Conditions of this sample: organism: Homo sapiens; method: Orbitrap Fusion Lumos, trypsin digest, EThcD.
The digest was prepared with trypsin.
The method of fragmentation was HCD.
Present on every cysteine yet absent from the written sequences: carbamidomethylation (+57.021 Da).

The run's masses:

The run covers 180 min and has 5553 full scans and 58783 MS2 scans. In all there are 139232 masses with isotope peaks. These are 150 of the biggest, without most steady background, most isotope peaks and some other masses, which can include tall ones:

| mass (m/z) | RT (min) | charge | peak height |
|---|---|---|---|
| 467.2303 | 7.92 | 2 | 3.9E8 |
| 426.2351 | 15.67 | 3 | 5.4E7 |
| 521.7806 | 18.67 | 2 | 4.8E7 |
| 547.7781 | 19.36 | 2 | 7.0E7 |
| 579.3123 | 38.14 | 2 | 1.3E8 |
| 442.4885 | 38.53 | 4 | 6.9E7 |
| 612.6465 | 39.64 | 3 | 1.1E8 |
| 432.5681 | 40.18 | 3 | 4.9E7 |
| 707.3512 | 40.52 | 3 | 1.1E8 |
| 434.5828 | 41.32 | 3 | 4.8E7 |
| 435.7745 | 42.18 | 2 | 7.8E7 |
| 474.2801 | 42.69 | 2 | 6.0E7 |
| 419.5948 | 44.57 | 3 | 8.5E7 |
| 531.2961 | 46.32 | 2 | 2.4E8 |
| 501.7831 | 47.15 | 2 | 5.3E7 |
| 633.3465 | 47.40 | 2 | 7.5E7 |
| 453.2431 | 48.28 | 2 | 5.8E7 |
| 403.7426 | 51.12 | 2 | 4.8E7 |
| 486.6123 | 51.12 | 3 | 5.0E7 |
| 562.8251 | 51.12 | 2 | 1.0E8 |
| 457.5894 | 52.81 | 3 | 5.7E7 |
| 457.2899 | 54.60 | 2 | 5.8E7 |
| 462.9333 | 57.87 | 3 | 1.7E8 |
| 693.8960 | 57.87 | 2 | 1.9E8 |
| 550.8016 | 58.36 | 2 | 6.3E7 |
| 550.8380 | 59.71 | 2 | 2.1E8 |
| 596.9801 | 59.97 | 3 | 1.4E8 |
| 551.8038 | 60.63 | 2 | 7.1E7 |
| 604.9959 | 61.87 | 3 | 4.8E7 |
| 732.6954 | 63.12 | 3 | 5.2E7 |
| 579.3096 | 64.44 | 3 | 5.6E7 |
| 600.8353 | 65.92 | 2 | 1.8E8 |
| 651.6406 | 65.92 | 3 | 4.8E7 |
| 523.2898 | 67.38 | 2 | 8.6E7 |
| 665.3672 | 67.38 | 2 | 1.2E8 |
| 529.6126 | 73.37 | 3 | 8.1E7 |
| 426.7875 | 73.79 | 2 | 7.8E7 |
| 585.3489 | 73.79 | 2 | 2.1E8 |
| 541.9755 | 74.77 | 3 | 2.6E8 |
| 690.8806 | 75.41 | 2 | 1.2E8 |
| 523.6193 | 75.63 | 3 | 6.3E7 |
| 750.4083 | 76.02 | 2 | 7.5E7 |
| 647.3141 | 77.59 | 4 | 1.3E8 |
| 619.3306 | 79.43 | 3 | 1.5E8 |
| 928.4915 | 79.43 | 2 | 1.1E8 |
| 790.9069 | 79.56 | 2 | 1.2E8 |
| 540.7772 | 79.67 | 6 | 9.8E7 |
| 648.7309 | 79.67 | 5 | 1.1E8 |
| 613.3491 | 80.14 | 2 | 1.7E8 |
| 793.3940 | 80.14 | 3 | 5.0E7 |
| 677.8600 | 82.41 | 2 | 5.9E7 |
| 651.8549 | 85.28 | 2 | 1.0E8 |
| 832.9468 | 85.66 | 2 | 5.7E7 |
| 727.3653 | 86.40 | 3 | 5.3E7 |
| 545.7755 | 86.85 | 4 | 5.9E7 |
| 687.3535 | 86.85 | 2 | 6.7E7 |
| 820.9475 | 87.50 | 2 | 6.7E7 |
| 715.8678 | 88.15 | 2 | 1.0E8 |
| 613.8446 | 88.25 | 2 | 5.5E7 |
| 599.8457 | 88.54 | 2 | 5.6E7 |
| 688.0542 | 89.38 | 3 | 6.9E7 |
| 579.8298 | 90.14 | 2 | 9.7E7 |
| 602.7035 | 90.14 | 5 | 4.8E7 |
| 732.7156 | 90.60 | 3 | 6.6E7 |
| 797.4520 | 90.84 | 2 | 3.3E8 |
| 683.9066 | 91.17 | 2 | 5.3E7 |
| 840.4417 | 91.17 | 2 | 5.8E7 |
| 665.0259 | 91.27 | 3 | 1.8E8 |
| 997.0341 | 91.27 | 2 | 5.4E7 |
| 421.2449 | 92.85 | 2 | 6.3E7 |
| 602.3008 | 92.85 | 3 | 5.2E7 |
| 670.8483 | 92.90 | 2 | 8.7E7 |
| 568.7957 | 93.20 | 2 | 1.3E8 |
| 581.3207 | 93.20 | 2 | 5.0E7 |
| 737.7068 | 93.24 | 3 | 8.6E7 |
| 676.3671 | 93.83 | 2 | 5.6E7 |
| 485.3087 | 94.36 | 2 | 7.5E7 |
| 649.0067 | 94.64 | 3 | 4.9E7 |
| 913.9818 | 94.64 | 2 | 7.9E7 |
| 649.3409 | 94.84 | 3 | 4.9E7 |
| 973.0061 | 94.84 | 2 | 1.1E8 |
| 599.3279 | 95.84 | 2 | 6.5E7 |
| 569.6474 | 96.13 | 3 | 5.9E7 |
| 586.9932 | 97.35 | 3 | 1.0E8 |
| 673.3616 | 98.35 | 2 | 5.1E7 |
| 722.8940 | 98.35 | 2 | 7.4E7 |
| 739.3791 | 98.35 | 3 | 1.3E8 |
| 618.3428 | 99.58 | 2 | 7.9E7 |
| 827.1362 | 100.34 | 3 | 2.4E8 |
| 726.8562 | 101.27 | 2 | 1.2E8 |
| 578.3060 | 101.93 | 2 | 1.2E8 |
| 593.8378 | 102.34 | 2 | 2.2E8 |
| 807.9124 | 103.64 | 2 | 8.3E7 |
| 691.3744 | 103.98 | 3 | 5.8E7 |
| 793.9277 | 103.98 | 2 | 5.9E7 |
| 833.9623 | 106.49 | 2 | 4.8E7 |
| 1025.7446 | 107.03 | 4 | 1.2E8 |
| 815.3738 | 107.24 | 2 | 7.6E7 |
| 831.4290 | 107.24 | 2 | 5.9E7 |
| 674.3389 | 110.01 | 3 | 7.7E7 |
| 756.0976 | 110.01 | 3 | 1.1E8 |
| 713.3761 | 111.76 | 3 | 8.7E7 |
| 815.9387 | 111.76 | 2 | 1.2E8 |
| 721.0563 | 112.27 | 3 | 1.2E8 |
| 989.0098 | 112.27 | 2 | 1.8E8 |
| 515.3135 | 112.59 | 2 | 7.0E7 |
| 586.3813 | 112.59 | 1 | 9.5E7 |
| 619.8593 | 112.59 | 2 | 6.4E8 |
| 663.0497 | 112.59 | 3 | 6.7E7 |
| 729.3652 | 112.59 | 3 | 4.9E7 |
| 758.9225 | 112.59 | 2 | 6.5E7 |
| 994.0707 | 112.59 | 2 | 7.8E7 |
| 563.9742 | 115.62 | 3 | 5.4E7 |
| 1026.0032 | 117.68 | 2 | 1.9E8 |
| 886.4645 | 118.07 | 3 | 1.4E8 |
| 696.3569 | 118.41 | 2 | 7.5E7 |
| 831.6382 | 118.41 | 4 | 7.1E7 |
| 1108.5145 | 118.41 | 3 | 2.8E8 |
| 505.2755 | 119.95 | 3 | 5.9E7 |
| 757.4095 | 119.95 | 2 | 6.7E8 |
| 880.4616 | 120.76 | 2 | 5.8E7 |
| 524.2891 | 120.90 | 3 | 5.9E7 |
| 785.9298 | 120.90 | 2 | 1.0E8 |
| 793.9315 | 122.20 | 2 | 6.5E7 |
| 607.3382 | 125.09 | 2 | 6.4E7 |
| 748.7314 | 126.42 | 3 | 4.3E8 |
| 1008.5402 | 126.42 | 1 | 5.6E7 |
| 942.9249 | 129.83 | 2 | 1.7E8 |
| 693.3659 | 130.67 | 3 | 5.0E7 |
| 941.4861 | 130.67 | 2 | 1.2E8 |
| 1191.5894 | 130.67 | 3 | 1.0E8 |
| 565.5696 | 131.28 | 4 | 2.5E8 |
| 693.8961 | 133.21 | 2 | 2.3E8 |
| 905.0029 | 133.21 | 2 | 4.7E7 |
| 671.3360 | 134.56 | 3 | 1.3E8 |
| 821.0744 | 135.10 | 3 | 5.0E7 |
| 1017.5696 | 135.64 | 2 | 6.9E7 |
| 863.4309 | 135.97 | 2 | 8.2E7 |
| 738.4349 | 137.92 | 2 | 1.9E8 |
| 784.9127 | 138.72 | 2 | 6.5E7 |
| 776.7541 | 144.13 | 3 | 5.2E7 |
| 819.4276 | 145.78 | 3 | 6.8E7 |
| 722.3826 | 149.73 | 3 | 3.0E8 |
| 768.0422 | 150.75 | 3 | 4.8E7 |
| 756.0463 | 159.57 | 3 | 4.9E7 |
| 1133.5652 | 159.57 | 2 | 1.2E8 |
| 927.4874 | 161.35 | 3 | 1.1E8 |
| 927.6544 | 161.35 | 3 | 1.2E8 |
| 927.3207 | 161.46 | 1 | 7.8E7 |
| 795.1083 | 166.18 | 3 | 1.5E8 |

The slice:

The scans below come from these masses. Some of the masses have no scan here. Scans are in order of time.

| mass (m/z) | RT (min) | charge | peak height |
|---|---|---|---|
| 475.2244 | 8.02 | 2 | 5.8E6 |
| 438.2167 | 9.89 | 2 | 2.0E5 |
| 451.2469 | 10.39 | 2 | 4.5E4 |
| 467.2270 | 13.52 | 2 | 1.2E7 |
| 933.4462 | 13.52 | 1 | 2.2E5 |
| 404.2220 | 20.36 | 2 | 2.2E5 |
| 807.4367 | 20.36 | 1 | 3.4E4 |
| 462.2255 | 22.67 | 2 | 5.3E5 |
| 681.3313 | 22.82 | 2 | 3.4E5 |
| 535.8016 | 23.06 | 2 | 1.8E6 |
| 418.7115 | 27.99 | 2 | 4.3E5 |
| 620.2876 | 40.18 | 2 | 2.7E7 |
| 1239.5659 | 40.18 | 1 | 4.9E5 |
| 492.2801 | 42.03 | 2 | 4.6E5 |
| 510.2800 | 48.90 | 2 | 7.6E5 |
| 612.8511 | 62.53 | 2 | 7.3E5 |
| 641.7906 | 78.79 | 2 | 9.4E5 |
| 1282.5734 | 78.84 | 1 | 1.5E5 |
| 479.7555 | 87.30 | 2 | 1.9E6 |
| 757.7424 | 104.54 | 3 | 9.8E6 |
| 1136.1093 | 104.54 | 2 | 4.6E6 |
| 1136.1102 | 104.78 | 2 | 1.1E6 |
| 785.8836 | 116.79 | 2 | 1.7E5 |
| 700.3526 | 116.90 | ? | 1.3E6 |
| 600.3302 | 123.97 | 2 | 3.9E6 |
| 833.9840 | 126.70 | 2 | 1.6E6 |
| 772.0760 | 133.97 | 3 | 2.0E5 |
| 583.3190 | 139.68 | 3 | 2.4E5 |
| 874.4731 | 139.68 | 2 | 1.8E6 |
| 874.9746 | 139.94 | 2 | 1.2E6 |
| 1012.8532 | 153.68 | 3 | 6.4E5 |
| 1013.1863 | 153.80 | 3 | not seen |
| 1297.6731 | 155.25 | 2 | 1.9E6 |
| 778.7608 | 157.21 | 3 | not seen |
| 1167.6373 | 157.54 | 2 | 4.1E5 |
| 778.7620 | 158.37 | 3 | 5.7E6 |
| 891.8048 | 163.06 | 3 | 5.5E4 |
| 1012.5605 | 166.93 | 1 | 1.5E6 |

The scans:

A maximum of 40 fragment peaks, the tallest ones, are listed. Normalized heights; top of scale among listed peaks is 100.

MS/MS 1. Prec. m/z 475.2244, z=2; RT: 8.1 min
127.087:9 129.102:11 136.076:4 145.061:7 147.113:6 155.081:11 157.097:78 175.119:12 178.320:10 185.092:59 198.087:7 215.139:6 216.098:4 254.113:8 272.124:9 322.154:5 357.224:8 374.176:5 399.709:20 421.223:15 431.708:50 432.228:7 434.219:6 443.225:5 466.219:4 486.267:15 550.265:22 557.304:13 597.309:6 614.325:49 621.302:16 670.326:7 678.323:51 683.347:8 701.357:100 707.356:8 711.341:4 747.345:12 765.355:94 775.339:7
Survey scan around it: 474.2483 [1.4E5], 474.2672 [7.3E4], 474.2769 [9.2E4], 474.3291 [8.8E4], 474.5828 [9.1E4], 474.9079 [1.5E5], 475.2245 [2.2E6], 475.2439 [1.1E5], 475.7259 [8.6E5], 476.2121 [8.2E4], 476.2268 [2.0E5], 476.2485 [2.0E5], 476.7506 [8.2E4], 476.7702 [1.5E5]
Suggested sequence: SPSGAEVM[Oxidation]R
Estimated confidence: high, 99%
Lower-ranked matches: none found
Peaks accounted for: y1 (175.12); y2 (322.15); y3 (421.22); y4 (550.27); y5 (621.30); y6 (678.32); y7 (765.36); y8 2+ (431.71); b2 (185.09); b3 (272.12); y3-CH4SO (357.22); y4-CH4SO (486.27); y5-CH4SO (557.30); y6-CH4SO (614.33); y7-CH4SO (701.36); y7-H2O (747.35); y7-H2O 2+ (374.18); y8-CH4SO 2+ (399.71); b3-H2O (254.11); a2 (157.10); parent-CH4SO 2+ (443.23); parent-H2O 2+ (466.22); internal SG (145.06); internal SGA-H2O (198.09); internal SGA (216.10)

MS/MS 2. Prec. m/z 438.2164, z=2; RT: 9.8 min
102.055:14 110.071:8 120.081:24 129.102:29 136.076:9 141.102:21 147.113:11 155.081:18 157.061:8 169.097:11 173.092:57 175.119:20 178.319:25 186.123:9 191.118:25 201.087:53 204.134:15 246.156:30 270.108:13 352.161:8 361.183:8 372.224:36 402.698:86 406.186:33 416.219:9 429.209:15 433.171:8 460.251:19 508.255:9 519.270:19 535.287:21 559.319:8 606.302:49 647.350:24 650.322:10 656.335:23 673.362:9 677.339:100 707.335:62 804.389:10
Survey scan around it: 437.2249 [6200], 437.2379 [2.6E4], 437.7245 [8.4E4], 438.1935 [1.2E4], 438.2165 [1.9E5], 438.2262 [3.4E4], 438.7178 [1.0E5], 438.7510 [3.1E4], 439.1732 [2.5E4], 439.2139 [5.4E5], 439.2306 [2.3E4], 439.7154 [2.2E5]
Suggested sequence: APGDYPAGK
Estimated confidence: high, 99%
Lower-ranked matches: none found
Peaks accounted for: y1 (147.11); y2 (204.13); y4 (372.22); y5 (535.29); y7 (707.34); y8 (804.39); y8 2+ (402.70); b2 (169.10); y1-H2O (129.10); y2-H2O (186.12); a2 (141.10); parent-H2O 2+ (429.21); internal PGD (270.11); internal PGDY (433.17); imm(Y) (136.08)
Probable co-eluting peptide: AEASIACR (2+), giving y1 (175.12); b2 (201.09); y3 (406.19); y4 (519.27); y5 (606.30); y6 (677.34)

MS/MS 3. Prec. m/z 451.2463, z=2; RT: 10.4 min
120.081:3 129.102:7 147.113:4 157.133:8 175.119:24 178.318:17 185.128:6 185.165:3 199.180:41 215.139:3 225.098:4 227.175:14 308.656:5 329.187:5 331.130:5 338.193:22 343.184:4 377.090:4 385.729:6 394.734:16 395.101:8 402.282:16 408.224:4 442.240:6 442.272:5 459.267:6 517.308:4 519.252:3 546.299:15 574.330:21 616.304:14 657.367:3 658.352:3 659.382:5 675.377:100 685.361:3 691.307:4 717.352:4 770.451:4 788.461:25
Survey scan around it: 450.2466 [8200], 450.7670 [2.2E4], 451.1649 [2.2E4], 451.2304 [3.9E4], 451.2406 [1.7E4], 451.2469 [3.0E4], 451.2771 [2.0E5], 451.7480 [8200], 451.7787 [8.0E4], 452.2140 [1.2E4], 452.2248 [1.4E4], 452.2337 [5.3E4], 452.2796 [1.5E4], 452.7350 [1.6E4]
Suggested sequence: QNISAVNR
Estimated confidence: fairly high, 90%
Lower-ranked matches: none found
Peaks accounted for: y1 (175.12); y4 (459.27); y5 (546.30); y6 (659.38); b2-H2O (225.10); parent-H2O 2+ (442.24)

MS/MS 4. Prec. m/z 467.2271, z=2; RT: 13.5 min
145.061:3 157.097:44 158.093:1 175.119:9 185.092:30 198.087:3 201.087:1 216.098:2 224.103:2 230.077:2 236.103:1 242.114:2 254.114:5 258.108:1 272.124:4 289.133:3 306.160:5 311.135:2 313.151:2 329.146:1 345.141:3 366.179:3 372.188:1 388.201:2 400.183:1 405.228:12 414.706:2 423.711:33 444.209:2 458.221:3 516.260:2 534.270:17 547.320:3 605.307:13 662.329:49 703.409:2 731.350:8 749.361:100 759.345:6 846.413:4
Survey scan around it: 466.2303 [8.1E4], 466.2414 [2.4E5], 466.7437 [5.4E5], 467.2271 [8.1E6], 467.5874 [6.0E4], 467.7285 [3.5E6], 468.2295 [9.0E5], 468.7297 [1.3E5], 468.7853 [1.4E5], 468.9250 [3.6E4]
Against scan 1, the neutral mass is about 15.99 Da lighter. Recurring here: scan 1's b2, b3 and y1. Shifted by that mass: that scan's y2 to 306.16, y3 to 405.23, y4 to 534.27, y5 to 605.31, y6 to 662.33.
Suggested sequence: SPSGAEVMR
Estimated confidence: high, 99%
Lower-ranked matches: none found
Peaks accounted for: y1 (175.12); y2 (306.16); y3 (405.23); y4 (534.27); y5 (605.31); y6 (662.33); y7 (749.36); y8 (846.41); y8 2+ (423.71); b2 (185.09); b3 (272.12); b4 (329.15); b5 (400.18); y1-NH3 (158.09); y2-NH3 (289.13); y3-NH3 (388.20); y4-H2O (516.26); y7-H2O (731.35); y7-H2O 2+ (366.18); y8-H2O 2+ (414.71); b3-H2O (254.11); b4-H2O (311.14); a2 (157.10); a5 (372.19); parent-H2O 2+ (458.22); internal SG (145.06); internal SGA-H2O (198.09); internal AE (201.09); internal SGA (216.10); internal PSG-H2O (224.10); internal PSG (242.11); internal GAE (258.11); internal PSGA (313.15); internal SGAE (345.14)

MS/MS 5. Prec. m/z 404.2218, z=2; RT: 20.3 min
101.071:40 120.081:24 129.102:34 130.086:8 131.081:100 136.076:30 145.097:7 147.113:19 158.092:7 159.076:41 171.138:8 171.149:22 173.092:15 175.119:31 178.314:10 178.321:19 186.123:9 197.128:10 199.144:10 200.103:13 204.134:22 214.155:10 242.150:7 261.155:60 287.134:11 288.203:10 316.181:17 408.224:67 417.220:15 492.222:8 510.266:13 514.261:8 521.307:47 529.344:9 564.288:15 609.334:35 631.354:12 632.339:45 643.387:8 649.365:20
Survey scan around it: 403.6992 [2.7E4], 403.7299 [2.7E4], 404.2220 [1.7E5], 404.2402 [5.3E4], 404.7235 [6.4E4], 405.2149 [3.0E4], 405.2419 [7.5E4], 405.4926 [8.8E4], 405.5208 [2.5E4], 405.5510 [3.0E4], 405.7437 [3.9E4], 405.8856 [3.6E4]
Suggested sequence: SAQLFGGK
Estimated confidence: high, 99%
Lower-ranked matches: none found
Peaks accounted for: y1 (147.11); y2 (204.13); y3 (261.16); y4 (408.22); y5 (521.31); y6 (649.37); b2 (159.08); b3 (287.13); y1-H2O (129.10); y1-NH3 (130.09); y2-H2O (186.12); y6-NH3 (632.34); a2 (131.08); internal AQ (200.10); internal QL-CO (214.16); internal QL (242.15); imm(Q) (101.07); imm(F) (120.08)

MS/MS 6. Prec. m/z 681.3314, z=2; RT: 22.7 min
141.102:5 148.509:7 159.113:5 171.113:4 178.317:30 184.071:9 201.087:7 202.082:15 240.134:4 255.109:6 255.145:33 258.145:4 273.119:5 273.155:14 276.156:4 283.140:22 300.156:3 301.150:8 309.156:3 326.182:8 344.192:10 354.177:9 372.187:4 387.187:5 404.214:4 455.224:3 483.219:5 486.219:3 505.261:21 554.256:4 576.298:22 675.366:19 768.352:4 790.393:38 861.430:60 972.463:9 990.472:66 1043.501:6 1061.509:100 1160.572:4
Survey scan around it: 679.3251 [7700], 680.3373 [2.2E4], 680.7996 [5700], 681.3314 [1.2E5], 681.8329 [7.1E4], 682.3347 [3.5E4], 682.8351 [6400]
Suggested sequence: GGSVAEADVATQEK
Estimated confidence: high, 99%
Lower-ranked matches: none found
Peaks accounted for: y2 (276.16); y3 (404.21); y4 (505.26); y5 (576.30); y6 (675.37); y7 (790.39); y8 (861.43); y9 (990.47); y10 (1061.51); y11 (1160.57); b3 (202.08); b4 (301.15); b5 (372.19); y2-H2O (258.15); y3-NH3 (387.19); y9-H2O (972.46); y10-H2O (1043.50); b3-H2O (184.07); b4-H2O (283.14); b5-H2O (354.18); b6-H2O (483.22); b7-H2O (554.26); b9-H2O (768.35); a4 (273.16); a5 (344.19); internal VA (171.11); internal AE (201.09); internal VAE (300.16)

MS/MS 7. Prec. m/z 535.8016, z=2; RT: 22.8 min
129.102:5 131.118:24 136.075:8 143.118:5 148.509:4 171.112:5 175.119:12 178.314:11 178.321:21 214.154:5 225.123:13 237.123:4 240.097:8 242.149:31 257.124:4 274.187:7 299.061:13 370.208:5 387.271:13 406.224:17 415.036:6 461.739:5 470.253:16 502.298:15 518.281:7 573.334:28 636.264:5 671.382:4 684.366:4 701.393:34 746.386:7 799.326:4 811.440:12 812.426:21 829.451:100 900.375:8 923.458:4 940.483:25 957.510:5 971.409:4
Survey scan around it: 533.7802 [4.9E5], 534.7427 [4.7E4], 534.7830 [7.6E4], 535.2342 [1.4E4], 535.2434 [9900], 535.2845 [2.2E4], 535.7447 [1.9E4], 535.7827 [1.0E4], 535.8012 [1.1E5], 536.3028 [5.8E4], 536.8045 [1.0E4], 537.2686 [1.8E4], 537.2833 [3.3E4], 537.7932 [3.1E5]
Suggested sequence: LQQQADIVR
Estimated confidence: high, 99%
Lower-ranked matches: none found
Peaks accounted for: y1 (175.12); y2 (274.19); y3 (387.27); y4 (502.30); y5 (573.33); y6 (701.39); y7 (829.45); y8 (957.51); b2 (242.15); b3 (370.21); y6-NH3 (684.37); y7-H2O (811.44); y7-NH3 (812.43); y7-H2O 2+ (406.22); y8-NH3 (940.48); y8-H2O 2+ (470.25); b2-NH3 (225.12); a2 (214.15); internal QQ (257.12)

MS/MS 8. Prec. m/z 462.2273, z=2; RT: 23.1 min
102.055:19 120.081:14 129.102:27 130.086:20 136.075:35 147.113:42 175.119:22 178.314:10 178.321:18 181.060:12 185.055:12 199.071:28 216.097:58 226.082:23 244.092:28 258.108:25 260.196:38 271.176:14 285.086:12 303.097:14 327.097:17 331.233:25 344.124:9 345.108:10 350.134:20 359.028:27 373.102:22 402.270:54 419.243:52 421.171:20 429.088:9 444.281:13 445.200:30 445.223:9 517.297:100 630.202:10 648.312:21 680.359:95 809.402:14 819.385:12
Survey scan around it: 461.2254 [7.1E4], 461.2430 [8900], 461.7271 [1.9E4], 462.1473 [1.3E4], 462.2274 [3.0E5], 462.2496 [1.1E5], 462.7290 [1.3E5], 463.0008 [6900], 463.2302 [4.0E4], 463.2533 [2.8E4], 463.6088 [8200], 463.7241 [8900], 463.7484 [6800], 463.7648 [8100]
Suggested sequence: NEYDAALK
Estimated confidence: high, 99%
Lower-ranked matches: none found
Peaks accounted for: y1 (147.11); y2 (260.20); y3 (331.23); y4 (402.27); y5 (517.30); y6 (680.36); y7 (809.40); b2 (244.09); y1-H2O (129.10); y1-NH3 (130.09); b2-H2O (226.08); a2 (216.10); internal DAA (258.11); internal YDA (350.13); internal YDAA (421.17); imm(E) (102.06); imm(Y) (136.08)

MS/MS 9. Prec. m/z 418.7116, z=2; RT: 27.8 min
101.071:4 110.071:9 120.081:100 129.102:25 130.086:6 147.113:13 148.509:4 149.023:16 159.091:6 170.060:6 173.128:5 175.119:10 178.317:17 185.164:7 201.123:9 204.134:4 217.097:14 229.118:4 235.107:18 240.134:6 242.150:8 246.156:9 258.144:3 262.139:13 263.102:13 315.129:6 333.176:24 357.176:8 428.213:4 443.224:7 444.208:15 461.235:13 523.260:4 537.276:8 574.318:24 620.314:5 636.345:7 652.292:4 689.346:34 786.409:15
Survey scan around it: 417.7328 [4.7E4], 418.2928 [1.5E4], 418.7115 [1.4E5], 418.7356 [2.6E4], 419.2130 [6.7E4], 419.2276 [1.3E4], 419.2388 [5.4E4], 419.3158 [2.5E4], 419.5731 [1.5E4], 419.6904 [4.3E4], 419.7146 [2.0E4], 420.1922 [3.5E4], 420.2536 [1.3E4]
Suggested sequence: FDIQADK
Estimated confidence: high, 99%
Lower-ranked matches: none found
Peaks accounted for: y1 (147.11); y2 (262.14); y3 (333.18); y4 (461.24); y5 (574.32); y6 (689.35); b2 (263.10); y1-H2O (129.10); y1-NH3 (130.09); y4-H2O (443.22); y4-NH3 (444.21); a2 (235.11); internal DI-CO (201.12); internal DI (229.12); internal IQ (242.15); internal QAD (315.13); internal DIQ (357.18); internal DIQA (428.21); imm(Q) (101.07); imm(F) (120.08)

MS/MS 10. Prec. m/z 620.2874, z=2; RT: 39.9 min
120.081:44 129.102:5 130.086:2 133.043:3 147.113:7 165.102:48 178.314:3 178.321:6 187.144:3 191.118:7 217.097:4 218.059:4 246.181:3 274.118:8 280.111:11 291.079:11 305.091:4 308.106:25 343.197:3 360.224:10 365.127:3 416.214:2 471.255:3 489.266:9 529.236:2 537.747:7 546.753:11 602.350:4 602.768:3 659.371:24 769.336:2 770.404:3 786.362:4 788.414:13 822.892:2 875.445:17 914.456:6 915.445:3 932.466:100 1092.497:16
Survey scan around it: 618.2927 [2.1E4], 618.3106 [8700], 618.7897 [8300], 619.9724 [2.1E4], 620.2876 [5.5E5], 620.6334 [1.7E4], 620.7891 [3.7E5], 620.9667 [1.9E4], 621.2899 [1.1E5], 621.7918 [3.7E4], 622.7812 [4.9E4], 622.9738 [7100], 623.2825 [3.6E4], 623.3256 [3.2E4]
Suggested sequence: FCGSEGLENVK
Estimated confidence: high, 99%
Lower-ranked matches: none found
Peaks accounted for: y1 (147.11); y2 (246.18); y3 (360.22); y4 (489.27); y5 (602.35); y6 (659.37); y7 (788.41); y8 (875.45); y9 (932.47); y10 (1092.50); y10 2+ (546.75); b2 (308.11); b3 (365.13); y1-H2O (129.10); y1-NH3 (130.09); y3-NH3 (343.20); y4-H2O (471.26); y7-H2O (770.40); y9-H2O (914.46); y9-NH3 (915.45); y10-H2O 2+ (537.75); a2 (280.11); internal CG (218.06); internal CGS (305.09); imm(F) (120.08); imm(C(cam)) (133.04)

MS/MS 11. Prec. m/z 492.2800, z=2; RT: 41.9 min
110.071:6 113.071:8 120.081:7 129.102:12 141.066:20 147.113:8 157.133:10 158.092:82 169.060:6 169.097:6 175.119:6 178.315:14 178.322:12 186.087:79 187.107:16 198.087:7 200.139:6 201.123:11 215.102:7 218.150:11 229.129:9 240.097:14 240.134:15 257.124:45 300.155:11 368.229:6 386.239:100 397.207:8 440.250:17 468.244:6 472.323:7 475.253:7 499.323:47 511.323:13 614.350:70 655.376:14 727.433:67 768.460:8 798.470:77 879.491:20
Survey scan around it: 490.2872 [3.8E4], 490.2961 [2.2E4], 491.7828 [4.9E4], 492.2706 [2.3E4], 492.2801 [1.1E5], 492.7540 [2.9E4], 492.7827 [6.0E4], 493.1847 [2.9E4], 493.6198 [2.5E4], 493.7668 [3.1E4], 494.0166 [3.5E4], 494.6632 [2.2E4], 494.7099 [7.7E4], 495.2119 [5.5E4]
Suggested sequence: NAAIDIPAAK
Estimated confidence: low, 40%
Lower-ranked matches: NAAIDLPAAK (low, 40%); NAALDIPAAK (very low, 15%)
The I/L forms fit the peaks equally well.
Fragments explained for the leading candidate: y1 (147.11); y2 (218.15); y4 (386.24); y5 (499.32); y6 (614.35); y7 (727.43); y8 (798.47); b2 (186.09); b3 (257.12); y1-H2O (129.10); y2-H2O (200.14); y2-NH3 (201.12); y4-H2O (368.23); b2-NH3 (169.06); b3-NH3 (240.10); a2 (158.09); a3 (229.13); internal PA (169.10); internal PAA (240.13); internal AID (300.16); internal DIPA (397.21)

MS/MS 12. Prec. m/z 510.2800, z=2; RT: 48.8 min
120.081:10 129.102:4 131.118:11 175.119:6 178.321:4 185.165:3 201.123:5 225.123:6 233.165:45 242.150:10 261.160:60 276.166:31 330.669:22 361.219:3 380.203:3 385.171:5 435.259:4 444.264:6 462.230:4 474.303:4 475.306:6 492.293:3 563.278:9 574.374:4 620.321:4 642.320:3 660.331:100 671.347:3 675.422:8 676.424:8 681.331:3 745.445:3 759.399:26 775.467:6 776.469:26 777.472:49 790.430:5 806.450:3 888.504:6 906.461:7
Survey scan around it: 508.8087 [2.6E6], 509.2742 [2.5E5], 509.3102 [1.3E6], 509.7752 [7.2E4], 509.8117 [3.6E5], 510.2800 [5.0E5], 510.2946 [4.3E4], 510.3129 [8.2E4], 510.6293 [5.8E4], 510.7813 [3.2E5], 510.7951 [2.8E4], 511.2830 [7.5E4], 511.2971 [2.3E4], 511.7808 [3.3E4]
Suggested sequence: IFVPTADTR
Estimated confidence: high, 99%
Lower-ranked matches: none found
Peaks accounted for: y1 (175.12); y2 (276.17); y4 (462.23); y5 (563.28); y6 (660.33); y6 2+ (330.67); y7 (759.40); y7 2+ (380.20); y8 (906.46); b2 (261.16); y6-H2O (642.32); a2 (233.17); internal PTAD (385.17); imm(F) (120.08)

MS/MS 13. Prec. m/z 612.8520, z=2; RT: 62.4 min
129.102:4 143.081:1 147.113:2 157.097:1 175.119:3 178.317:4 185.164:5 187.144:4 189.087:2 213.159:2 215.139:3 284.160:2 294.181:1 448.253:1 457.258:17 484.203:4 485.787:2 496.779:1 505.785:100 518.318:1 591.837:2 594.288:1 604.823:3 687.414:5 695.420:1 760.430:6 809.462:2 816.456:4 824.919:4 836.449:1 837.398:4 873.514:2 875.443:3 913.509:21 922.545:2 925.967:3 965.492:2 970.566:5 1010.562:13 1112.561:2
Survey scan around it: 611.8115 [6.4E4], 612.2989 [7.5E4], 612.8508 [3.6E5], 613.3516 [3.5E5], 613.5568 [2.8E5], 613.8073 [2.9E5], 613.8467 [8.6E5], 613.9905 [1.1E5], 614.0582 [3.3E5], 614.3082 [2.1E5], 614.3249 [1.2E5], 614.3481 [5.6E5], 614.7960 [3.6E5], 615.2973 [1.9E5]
Suggested sequence: LTPPETNALIR
Estimated confidence: high, 99%
Lower-ranked matches: none found
Peaks accounted for: y1 (175.12); y6 (687.41); y7 (816.46); y8 (913.51); y8 2+ (457.26); y9 (1010.56); y9 2+ (505.79); b2 (215.14); y8-H2O 2+ (448.25); y9-H2O 2+ (496.78); b3-H2O (294.18); a2 (187.14)

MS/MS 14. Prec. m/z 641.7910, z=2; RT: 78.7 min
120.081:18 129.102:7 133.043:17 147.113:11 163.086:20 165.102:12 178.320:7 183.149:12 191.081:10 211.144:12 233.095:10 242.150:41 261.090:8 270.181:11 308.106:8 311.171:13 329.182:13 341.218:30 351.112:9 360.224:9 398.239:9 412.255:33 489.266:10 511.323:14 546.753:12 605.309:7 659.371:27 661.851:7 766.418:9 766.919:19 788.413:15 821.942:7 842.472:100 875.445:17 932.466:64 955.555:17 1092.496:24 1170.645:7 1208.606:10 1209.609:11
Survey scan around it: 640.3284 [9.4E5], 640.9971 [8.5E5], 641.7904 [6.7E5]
Against scan 10, this peptide measures about 43.01 Da heavier. The peaks in common include scan 10's y3, y4, y6, y7, y8, y9, y10 and y10 2+. Shifted by that mass: scan 10's b2 to 351.11.
Suggested sequence: [Carbamyl]-FCGSEGLENVK
Estimated confidence: fairly high, 85%
Lower-ranked matches: none found
Peaks accounted for: y1 (147.11); y3 (360.22); y4 (489.27); y6 (659.37); y7 (788.41); y8 (875.45); y9 (932.47); y10 (1092.50); y10 2+ (546.75); b1 (191.08); b2 (351.11); y1-H2O (129.10); a1 (163.09); imm(F) (120.08); imm(C(cam)) (133.04)

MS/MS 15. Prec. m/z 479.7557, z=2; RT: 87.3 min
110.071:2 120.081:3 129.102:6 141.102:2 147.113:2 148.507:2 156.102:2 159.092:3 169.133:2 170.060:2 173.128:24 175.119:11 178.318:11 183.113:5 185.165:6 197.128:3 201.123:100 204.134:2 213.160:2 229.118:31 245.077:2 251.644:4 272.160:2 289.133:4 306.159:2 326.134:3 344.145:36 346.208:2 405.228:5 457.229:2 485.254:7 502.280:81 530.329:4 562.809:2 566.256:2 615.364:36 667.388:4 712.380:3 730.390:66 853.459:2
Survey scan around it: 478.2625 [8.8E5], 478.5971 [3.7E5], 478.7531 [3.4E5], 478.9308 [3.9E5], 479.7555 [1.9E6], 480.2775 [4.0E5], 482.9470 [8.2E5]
Suggested sequence: DLDLPVMR
Estimated confidence: high, 99%
Lower-ranked matches: none found
Peaks accounted for: y1 (175.12); y2 (306.16); y3 (405.23); y4 (502.28); y4 2+ (251.64); y5 (615.36); y6 (730.39); b2 (229.12); b3 (344.15); b4 (457.23); y2-NH3 (289.13); y4-NH3 (485.25); y6-H2O (712.38); b3-H2O (326.13); a2 (201.12); internal PV-CO (169.13); internal PV (197.13)

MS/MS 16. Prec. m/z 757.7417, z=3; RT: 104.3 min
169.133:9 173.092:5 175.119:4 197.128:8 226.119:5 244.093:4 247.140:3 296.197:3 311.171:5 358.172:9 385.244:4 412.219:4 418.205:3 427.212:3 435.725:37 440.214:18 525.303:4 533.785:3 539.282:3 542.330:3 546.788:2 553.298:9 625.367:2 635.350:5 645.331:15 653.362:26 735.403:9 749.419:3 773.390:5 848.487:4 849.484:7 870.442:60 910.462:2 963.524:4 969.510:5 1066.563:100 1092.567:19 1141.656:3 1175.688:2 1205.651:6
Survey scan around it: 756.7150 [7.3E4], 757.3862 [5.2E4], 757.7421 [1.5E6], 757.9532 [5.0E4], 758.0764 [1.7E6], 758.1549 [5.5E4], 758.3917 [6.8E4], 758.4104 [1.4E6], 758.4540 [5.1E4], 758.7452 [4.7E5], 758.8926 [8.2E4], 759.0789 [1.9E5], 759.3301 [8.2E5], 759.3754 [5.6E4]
Suggested sequence: ATGQPVVPVNEIPVPQGAVAGDR
Estimated confidence: high, 99%
Lower-ranked matches: none found
Peaks accounted for: y1 (175.12); y4 (418.21); y7 (645.33); y8 (773.39); y9 (870.44); y9 2+ (435.73); y10 (969.51); y11 (1066.56); y11 2+ (533.79); b2 (173.09); b4 (358.17); b7 (653.36); b9 (849.48); b10 (963.52); b11 (1092.57); b12 (1205.65); y9-NH3 2+ (427.21); b7-H2O (635.35); a7 (625.37); internal PV-CO (169.13); internal PV (197.13); internal QP (226.12); internal NE (244.09); internal PVV (296.20); internal PVN (311.17); internal PVNE (440.21); internal PVNEI (553.30)

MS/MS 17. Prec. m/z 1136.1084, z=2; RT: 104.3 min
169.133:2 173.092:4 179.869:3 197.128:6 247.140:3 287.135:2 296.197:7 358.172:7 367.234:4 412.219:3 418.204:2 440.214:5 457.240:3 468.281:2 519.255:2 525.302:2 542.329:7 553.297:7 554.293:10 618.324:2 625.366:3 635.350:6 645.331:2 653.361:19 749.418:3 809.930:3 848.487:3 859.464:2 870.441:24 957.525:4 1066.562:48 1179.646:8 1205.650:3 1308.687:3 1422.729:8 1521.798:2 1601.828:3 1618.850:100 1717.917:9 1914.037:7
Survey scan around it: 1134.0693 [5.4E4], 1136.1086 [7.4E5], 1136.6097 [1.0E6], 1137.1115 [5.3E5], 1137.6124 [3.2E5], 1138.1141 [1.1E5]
The same neutral mass as scan 16, at another charge and at about the same time. Shared peaks include scan 16's b2, b4, b7, b12, y4, y7, y9 and y11.
Suggested sequence: ATGQPVVPVNEIPVPQGAVAGDR
Estimated confidence: high, 99%
Lower-ranked matches: none found
Peaks accounted for: y4 (418.20); y7 (645.33); y9 (870.44); y11 (1066.56); y12 (1179.65); y13 (1308.69); y14 (1422.73); y15 (1521.80); y16 (1618.85); y16 2+ (809.93); y17 (1717.92); y17 2+ (859.46); y19 (1914.04); y19 2+ (957.53); b2 (173.09); b4 (358.17); b6 (554.29); b7 (653.36); b12 (1205.65); y16-NH3 (1601.83); b7-H2O (635.35); a7 (625.37); internal PV-CO (169.13); internal PV (197.13); internal TGQ (287.14); internal PVV (296.20); internal PVNE (440.21); internal PVNEI (553.30)

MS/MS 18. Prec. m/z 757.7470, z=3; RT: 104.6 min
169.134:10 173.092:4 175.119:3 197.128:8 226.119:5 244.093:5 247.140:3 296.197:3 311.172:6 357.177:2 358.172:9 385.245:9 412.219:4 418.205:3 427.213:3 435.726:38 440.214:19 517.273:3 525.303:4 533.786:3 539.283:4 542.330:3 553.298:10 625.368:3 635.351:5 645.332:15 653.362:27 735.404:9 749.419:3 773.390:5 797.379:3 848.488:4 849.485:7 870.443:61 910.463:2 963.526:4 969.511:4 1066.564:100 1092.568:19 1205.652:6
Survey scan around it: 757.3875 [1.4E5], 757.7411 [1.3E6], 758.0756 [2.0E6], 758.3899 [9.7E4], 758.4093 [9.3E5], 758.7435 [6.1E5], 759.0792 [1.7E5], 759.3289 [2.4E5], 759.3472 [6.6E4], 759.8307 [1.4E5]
The same precursor as scan 16 and at about the same time. The peaks in common include that scan's y4, y7, y8, y9, y9 2+, y10, y11 and y11 2+.
Suggested sequence: ATGQPVVPVNEIPVPQGAVAGDR
Estimated confidence: fairly high, 90%
Lower-ranked matches: none found
Peaks accounted for: y1 (175.12); y4 (418.21); y5 (517.27); y7 (645.33); y8 (773.39); y9 (870.44); y9 2+ (435.73); y10 (969.51); y11 (1066.56); y11 2+ (533.79); b2 (173.09); b4 (358.17); b7 (653.36); b9 (849.49); b10 (963.53); b11 (1092.57); b12 (1205.65); y9-NH3 2+ (427.21); b7-H2O (635.35); a7 (625.37); internal PV-CO (169.13); internal PV (197.13); internal QP (226.12); internal NE (244.09); internal PVV (296.20); internal PVN (311.17); internal NEI (357.18); internal PVNE (440.21); internal PVNEI (553.30)

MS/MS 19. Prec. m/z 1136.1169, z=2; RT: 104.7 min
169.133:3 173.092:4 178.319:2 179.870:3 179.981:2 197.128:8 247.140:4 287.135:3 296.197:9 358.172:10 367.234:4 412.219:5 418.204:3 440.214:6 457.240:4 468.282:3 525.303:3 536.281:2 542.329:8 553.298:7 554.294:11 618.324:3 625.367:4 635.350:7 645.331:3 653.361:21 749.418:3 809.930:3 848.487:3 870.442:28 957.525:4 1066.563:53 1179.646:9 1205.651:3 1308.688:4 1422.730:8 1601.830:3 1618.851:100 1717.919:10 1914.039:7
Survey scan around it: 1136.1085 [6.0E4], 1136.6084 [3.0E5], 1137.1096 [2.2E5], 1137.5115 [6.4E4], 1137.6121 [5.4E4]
Same neutral mass as scan 18, at another charge and at about the same time. Shared peaks include that scan's b2, b4, b7, b12, y4, y7, y9 and y11.
Suggested sequence: ATGQPVVPVNEIPVPQGAVAGDR
Estimated confidence: fairly high, 90%
Lower-ranked matches: none found
Peaks accounted for: y4 (418.20); y7 (645.33); y9 (870.44); y11 (1066.56); y12 (1179.65); y13 (1308.69); y14 (1422.73); y16 (1618.85); y16 2+ (809.93); y17 (1717.92); y19 (1914.04); y19 2+ (957.53); b2 (173.09); b4 (358.17); b6 (554.29); b7 (653.36); b12 (1205.65); y16-NH3 (1601.83); b6-H2O (536.28); b7-H2O (635.35); a7 (625.37); internal PV-CO (169.13); internal PV (197.13); internal TGQ (287.14); internal PVV (296.20); internal PVNE (440.21); internal PVNEI (553.30)

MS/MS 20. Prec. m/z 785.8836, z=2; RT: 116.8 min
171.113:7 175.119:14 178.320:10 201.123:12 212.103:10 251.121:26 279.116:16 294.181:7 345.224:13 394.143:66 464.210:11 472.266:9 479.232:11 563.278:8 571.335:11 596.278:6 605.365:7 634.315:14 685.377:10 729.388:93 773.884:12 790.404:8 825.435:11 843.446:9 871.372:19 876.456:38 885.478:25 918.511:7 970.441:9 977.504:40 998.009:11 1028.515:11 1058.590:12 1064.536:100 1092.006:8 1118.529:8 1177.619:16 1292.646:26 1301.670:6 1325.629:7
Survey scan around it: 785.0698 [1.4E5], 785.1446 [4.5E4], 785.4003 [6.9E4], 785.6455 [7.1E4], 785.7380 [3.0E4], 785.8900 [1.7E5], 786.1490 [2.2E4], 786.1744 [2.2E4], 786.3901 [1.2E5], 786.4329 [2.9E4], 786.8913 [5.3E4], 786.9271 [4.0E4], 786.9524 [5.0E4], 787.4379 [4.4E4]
Suggested sequence: MFDISTFPTADAVR
Estimated confidence: high, 99%
Lower-ranked matches: none found
Peaks accounted for: y1 (175.12); y3 (345.22); y7 (729.39); y8 (876.46); y9 (977.50); y10 (1064.54); y11 (1177.62); y12 (1292.65); b2 (279.12); b3 (394.14); a2 (251.12); internal AV (171.11); internal IS (201.12)

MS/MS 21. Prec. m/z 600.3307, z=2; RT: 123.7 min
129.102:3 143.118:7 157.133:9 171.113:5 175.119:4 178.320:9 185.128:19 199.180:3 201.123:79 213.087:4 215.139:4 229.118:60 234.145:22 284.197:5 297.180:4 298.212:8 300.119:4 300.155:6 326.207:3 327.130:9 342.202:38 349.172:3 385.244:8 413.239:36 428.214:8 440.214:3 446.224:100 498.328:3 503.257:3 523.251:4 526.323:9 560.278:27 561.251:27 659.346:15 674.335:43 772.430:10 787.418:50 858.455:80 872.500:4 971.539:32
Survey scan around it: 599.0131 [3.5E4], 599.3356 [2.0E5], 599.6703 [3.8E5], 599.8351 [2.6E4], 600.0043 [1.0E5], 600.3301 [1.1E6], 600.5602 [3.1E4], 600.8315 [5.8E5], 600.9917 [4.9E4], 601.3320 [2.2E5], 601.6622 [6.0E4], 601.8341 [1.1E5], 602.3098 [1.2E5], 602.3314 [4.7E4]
Suggested sequence: DIIALLDPDSK
Estimated confidence: high, 99%
Lower-ranked matches: none found
Peaks accounted for: y2 (234.15); y3 (349.17); y4 (446.22); y5 (561.25); y6 (674.34); y7 (787.42); y8 (858.46); y9 (971.54); b2 (229.12); b3 (342.20); b4 (413.24); b5 (526.32); y1-H2O (129.10); y4-H2O (428.21); a2 (201.12); a4 (385.24); a5 (498.33); internal IA-CO (157.13); internal IA (185.13); internal DP (213.09); internal IIA (298.21); internal PDS (300.12)

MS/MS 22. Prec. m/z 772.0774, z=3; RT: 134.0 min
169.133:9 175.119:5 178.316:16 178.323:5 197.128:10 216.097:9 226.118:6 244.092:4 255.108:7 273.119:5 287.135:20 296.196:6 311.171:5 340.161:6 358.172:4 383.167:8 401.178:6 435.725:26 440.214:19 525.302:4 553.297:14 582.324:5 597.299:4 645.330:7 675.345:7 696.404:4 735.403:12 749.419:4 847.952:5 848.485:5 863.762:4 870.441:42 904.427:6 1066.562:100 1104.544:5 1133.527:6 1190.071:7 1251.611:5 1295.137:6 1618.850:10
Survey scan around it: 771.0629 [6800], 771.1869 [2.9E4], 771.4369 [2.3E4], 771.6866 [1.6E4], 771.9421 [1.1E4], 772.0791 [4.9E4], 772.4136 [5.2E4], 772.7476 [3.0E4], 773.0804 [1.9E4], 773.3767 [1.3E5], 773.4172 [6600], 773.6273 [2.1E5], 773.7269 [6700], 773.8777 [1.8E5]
Suggested sequence: [Carbamyl]-ATGQPVVPVNEIPVPQGAVAGDR
Estimated confidence: very low, 35%
Lower-ranked matches: none found
Peaks accounted for: y1 (175.12); y7 (645.33); y9 (870.44); y9 2+ (435.73); y11 (1066.56); y16 (1618.85); b2 (216.10); b3 (273.12); b4 (401.18); b6 (597.30); b3-H2O (255.11); b4-H2O (383.17); internal PV-CO (169.13); internal PV (197.13); internal QP (226.12); internal NE (244.09); internal TGQ (287.14); internal PVV (296.20); internal PVN (311.17); internal PVNE (440.21); internal PVNEI (553.30)

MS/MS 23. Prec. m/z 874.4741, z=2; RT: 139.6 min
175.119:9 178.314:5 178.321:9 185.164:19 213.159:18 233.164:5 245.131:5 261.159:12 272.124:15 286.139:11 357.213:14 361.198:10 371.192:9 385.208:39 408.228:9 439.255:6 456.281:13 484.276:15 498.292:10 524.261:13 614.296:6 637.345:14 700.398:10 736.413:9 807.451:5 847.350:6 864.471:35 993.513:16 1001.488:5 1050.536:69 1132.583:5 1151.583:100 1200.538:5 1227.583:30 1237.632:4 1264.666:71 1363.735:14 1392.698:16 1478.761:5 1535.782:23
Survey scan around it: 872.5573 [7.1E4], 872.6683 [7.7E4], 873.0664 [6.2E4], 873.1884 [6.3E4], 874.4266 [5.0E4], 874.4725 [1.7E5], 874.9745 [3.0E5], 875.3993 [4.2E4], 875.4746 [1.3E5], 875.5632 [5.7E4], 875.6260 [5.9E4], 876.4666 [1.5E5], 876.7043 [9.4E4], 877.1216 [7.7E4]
Suggested sequence: VLGDVLTGEGAVLYWR
Estimated confidence: high, 99%
Lower-ranked matches: none found
Peaks accounted for: y1 (175.12); y2 (361.20); y3 (524.26); y4 (637.35); y5 (736.41); y6 (807.45); y7 (864.47); y8 (993.51); y9 (1050.54); y10 (1151.58); y11 (1264.67); y12 (1363.74); y13 (1478.76); y14 (1535.78); b2 (213.16); b4 (385.21); b5 (484.28); a2 (185.16); a4 (357.21); a5 (456.28); internal GDV (272.12); internal LGD (286.14)

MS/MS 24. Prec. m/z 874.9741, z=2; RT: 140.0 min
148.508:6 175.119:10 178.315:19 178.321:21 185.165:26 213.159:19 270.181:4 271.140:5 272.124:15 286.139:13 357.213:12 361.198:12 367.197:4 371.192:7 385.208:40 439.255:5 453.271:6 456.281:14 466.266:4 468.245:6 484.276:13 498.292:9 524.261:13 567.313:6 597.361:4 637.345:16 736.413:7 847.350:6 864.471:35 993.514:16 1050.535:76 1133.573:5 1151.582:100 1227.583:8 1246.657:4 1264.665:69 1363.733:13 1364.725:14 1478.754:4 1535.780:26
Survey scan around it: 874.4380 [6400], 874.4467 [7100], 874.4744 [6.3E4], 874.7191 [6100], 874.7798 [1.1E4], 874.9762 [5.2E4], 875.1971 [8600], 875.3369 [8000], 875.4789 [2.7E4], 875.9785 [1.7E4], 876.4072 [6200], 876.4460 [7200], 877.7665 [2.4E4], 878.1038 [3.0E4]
Suggested sequence: VLGDVLTGEGAVLYWR via the M+1 peak
Estimated confidence: high, 99%
Lower-ranked matches: none found
Peaks accounted for: y1 (175.12); y2 (361.20); y3 (524.26); y4 (637.35); y5 (736.41); y7 (864.47); y8 (993.51); y9 (1050.54); y10 (1151.58); y11 (1264.67); y12 (1363.73); y13 (1478.75); y14 (1535.78); b2 (213.16); b3 (270.18); b4 (385.21); b5 (484.28); b6 (597.36); y10-H2O (1133.57); y11-H2O (1246.66); b4-H2O (367.20); b5-H2O (466.27); a2 (185.17); a4 (357.21); a5 (456.28); internal GDV (272.12); internal LGD (286.14); y12 iso1 (1364.73)

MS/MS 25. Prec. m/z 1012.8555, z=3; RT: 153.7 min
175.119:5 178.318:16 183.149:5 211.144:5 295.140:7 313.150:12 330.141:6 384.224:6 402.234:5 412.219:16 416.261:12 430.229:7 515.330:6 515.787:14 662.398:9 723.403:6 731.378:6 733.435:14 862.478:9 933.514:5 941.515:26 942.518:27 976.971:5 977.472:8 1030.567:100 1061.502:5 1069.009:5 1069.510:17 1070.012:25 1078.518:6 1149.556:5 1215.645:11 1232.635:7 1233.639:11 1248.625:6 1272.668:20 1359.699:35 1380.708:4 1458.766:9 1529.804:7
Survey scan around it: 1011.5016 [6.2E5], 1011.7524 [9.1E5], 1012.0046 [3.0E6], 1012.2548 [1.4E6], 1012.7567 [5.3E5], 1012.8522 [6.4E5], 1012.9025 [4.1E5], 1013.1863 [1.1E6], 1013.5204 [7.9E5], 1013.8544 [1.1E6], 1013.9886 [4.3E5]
Suggested sequence: GVSSVPTIVFNDQYAVSGGQPAEAFVGAIR
Estimated confidence: fairly high, 90%
Lower-ranked matches: none found
Peaks accounted for: y1 (175.12); y4 (416.26); y5 (515.33); y6 (662.40); y7 (733.44); y8 (862.48); y9 (933.51); y10 (1030.57); y10 2+ (515.79); y12 (1215.65); y13 (1272.67); y14 (1359.70); y15 (1458.77); y16 (1529.80); b5 (430.23); b4-H2O (313.15); b5-H2O (412.22); b8-H2O (723.40); a5 (402.23); internal SGGQ (330.14)

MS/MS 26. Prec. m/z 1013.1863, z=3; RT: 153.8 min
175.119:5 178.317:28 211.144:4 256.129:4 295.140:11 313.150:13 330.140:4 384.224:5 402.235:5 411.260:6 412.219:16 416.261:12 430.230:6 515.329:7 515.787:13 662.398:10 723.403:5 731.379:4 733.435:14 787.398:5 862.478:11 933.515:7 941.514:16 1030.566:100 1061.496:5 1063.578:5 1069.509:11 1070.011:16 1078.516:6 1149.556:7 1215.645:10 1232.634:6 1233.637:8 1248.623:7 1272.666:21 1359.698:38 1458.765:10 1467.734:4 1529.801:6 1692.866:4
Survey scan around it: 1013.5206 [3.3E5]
Suggested sequence: GVSSVPTIVFNDQYAVSGGQPAEAFVGAIR via the M+1 peak
Estimated confidence: fairly high, 95%
Lower-ranked matches: none found
Peaks accounted for: y1 (175.12); y4 (416.26); y5 (515.33); y6 (662.40); y7 (733.44); y8 (862.48); y9 (933.52); y10 (1030.57); y10 2+ (515.79); y12 (1215.65); y13 (1272.67); y14 (1359.70); y15 (1458.77); y16 (1529.80); y17 (1692.87); b5 (430.23); b4-H2O (313.15); b5-H2O (412.22); b8-H2O (723.40); a5 (402.24); internal SGGQ (330.14); internal VPTI (411.26)

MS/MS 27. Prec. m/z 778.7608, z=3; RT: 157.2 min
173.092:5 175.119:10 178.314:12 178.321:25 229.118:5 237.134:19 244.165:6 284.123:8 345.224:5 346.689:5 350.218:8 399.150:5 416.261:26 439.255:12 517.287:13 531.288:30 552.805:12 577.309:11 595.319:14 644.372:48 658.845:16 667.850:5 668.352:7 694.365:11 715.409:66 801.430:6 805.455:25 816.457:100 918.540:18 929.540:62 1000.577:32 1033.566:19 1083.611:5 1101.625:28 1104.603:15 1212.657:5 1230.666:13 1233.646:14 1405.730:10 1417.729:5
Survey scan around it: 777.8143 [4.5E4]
Suggested sequence: VHIGSTPLLDAETALTALDAAVR
Estimated confidence: high, 99%
Lower-ranked matches: none found
Peaks accounted for: y1 (175.12); y3 (345.22); y4 (416.26); y5 (531.29); y6 (644.37); y7 (715.41); y8 (816.46); y9 (929.54); y10 (1000.58); y11 (1101.63); y12 (1230.67); b2 (237.13); b3 (350.22); b6 (595.32); b7 2+ (346.69); b8 (805.46); b9 (918.54); b10 (1033.57); b10 2+ (517.29); b11 (1104.60); b11 2+ (552.81); b12 (1233.65); b13 2+ (667.85); b14 (1405.73); y11-H2O (1083.61); y12-H2O (1212.66); b6-H2O (577.31); b13-H2O 2+ (658.85); b14-H2O 2+ (694.37); b16-H2O 2+ (801.43); internal TA (173.09); internal LD (229.12); internal PLLD (439.26); b13 2+ iso1 (668.35)

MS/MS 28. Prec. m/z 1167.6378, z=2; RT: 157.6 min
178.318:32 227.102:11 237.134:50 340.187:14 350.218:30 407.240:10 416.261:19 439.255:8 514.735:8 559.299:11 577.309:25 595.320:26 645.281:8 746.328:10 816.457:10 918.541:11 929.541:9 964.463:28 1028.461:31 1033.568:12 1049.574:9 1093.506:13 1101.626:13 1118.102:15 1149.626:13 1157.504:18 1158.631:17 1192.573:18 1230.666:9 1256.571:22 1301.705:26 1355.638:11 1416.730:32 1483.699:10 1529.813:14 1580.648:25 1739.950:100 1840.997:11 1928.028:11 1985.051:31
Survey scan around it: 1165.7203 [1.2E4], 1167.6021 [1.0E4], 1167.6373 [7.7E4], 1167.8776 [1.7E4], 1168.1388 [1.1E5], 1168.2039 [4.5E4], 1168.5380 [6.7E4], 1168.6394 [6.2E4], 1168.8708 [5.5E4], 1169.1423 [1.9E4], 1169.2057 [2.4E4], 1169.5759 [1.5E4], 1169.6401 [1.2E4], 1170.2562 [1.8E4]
The same neutral mass as scan 27, at another charge and at about the same time. The peaks in common include that scan's b6, b9, b10, y4, y8, y9, y11 and y12.
Suggested sequence: VHIGSTPLLDAETALTALDAAVR
Estimated confidence: high, 99%
Lower-ranked matches: none found
Peaks accounted for: y4 (416.26); y8 (816.46); y9 (929.54); y11 (1101.63); y12 (1230.67); y13 (1301.71); y14 (1416.73); y15 (1529.81); y17 (1739.95); y18 (1841.00); y19 (1928.03); y20 (1985.05); y21 2+ (1049.57); y22 2+ (1118.10); b2 (237.13); b3 (350.22); b4 (407.24); b6 (595.32); b9 (918.54); b10 (1033.57); b6-H2O (577.31); parent-H2O 2+ (1158.63); internal PLLD (439.26)
Probable co-eluting peptide: MNHYVTPDLCDAYPELVQVVEPM[Oxidation]FSNFGGR (3+), giving b5 (645.28); b6 (746.33); y9 (1028.46); y10 (1157.50); y11 (1256.57); y12 (1355.64); y13 (1483.70); b13 (1580.65)

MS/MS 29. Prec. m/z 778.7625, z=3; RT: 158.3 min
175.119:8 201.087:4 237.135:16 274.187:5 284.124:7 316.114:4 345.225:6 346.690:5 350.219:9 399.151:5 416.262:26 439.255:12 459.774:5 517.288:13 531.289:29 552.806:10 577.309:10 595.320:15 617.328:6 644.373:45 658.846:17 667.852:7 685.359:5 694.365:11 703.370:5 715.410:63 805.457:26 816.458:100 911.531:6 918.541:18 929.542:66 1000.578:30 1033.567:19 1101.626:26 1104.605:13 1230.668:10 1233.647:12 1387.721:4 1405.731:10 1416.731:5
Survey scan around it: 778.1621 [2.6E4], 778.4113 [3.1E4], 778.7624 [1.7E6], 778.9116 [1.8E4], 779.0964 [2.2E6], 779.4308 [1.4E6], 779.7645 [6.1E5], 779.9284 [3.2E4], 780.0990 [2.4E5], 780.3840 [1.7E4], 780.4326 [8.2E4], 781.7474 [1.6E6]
The same neutral mass as scan 28, at another charge. The peaks in common include scan 28's b9, b10, y4, y8, y9, y11, y12 and y14.
Suggested sequence: VHIGSTPLLDAETALTALDAAVR
Estimated confidence: high, 99%
Lower-ranked matches: none found
Peaks accounted for: y1 (175.12); y2 (274.19); y3 (345.23); y4 (416.26); y5 (531.29); y6 (644.37); y7 (715.41); y8 (816.46); y9 (929.54); y10 (1000.58); y11 (1101.63); y12 (1230.67); y14 (1416.73); b2 (237.14); b3 (350.22); b6 (595.32); b7 2+ (346.69); b8 (805.46); b9 (918.54); b9 2+ (459.77); b10 (1033.57); b10 2+ (517.29); b11 (1104.61); b11 2+ (552.81); b12 (1233.65); b12 2+ (617.33); b13 2+ (667.85); b14 (1405.73); b14 2+ (703.37); y9-H2O (911.53); b6-H2O (577.31); b13-H2O 2+ (658.85); b14-H2O (1387.72); b14-H2O 2+ (694.37); internal AE (201.09); internal DAE (316.11); internal PLLD (439.26)

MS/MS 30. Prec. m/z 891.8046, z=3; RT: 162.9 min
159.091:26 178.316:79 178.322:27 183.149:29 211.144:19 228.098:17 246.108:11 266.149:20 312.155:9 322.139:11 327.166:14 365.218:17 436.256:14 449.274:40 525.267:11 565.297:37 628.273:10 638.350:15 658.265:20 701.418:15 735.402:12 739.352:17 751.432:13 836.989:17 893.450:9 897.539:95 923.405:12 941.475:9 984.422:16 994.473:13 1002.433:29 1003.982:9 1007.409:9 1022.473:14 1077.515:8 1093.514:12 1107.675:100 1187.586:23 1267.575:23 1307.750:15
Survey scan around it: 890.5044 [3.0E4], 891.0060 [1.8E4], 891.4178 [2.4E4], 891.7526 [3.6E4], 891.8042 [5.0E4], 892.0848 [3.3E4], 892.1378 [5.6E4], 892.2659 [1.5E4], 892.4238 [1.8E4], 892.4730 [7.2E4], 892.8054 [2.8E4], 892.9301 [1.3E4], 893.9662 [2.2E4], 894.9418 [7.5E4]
Suggested sequence: AGSLPM[Oxidation]DQWPPAVAEPLPVDAAALIK
Estimated confidence: low, 60%
Lower-ranked matches: none found
Peaks accounted for: y7 (701.42); y9 (897.54); y9 2+ (449.27); y11 (1107.68); y13 (1307.75); b9 (1002.43); b12 (1267.58); b9-H2O (984.42); internal LP-CO (183.15); internal LP (211.14); internal PPA (266.15); internal PVD (312.16); internal PPAV (365.22); internal PPAVA (436.26); internal PVDAAA (525.27); internal PPAVAE (565.30); imm(W) (159.09)

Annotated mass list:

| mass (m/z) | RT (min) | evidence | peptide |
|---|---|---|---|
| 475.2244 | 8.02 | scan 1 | SPSGAEVM[Oxidation]R |
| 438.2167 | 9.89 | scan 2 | APGDYPAGK |
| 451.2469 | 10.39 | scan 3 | QNISAVNR |
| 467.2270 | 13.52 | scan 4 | SPSGAEVMR |
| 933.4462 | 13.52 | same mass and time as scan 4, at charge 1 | SPSGAEVMR |
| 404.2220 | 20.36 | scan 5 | SAQLFGGK |
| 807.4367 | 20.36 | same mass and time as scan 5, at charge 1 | SAQLFGGK |
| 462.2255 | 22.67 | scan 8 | NEYDAALK |
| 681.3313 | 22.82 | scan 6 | GGSVAEADVATQEK |
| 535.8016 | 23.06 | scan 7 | LQQQADIVR |
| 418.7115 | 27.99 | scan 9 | FDIQADK |
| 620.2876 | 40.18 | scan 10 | FCGSEGLENVK |
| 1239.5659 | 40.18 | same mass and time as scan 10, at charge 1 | FCGSEGLENVK |
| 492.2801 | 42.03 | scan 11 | NAAIDIPAAK (I or L uncertain) |
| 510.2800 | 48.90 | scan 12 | IFVPTADTR |
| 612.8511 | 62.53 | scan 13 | LTPPETNALIR |
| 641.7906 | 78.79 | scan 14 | [Carbamyl]-FCGSEGLENVK |
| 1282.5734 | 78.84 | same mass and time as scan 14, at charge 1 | [Carbamyl]-FCGSEGLENVK |
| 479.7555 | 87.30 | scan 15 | DLDLPVMR |
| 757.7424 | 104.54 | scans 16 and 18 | ATGQPVVPVNEIPVPQGAVAGDR |
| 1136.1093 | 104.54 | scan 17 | ATGQPVVPVNEIPVPQGAVAGDR |
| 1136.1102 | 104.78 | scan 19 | ATGQPVVPVNEIPVPQGAVAGDR |
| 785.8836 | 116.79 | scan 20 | MFDISTFPTADAVR |
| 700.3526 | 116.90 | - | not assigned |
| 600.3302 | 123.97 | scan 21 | DIIALLDPDSK |
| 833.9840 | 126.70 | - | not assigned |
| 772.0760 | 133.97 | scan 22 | [Carbamyl]-ATGQPVVPVNEIPVPQGAVAGDR (only a guess) |
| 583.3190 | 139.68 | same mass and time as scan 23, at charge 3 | VLGDVLTGEGAVLYWR |
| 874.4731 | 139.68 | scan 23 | VLGDVLTGEGAVLYWR |
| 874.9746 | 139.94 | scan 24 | VLGDVLTGEGAVLYWR via the M+1 peak |
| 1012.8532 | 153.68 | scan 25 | GVSSVPTIVFNDQYAVSGGQPAEAFVGAIR |
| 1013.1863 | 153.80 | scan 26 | GVSSVPTIVFNDQYAVSGGQPAEAFVGAIR via the M+1 peak |
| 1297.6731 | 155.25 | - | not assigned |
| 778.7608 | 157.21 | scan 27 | VHIGSTPLLDAETALTALDAAVR |
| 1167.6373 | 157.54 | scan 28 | VHIGSTPLLDAETALTALDAAVR |
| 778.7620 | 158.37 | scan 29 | VHIGSTPLLDAETALTALDAAVR |
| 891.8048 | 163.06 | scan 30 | AGSLPM[Oxidation]DQWPPAVAEPLPVDAAALIK (uncertain) |
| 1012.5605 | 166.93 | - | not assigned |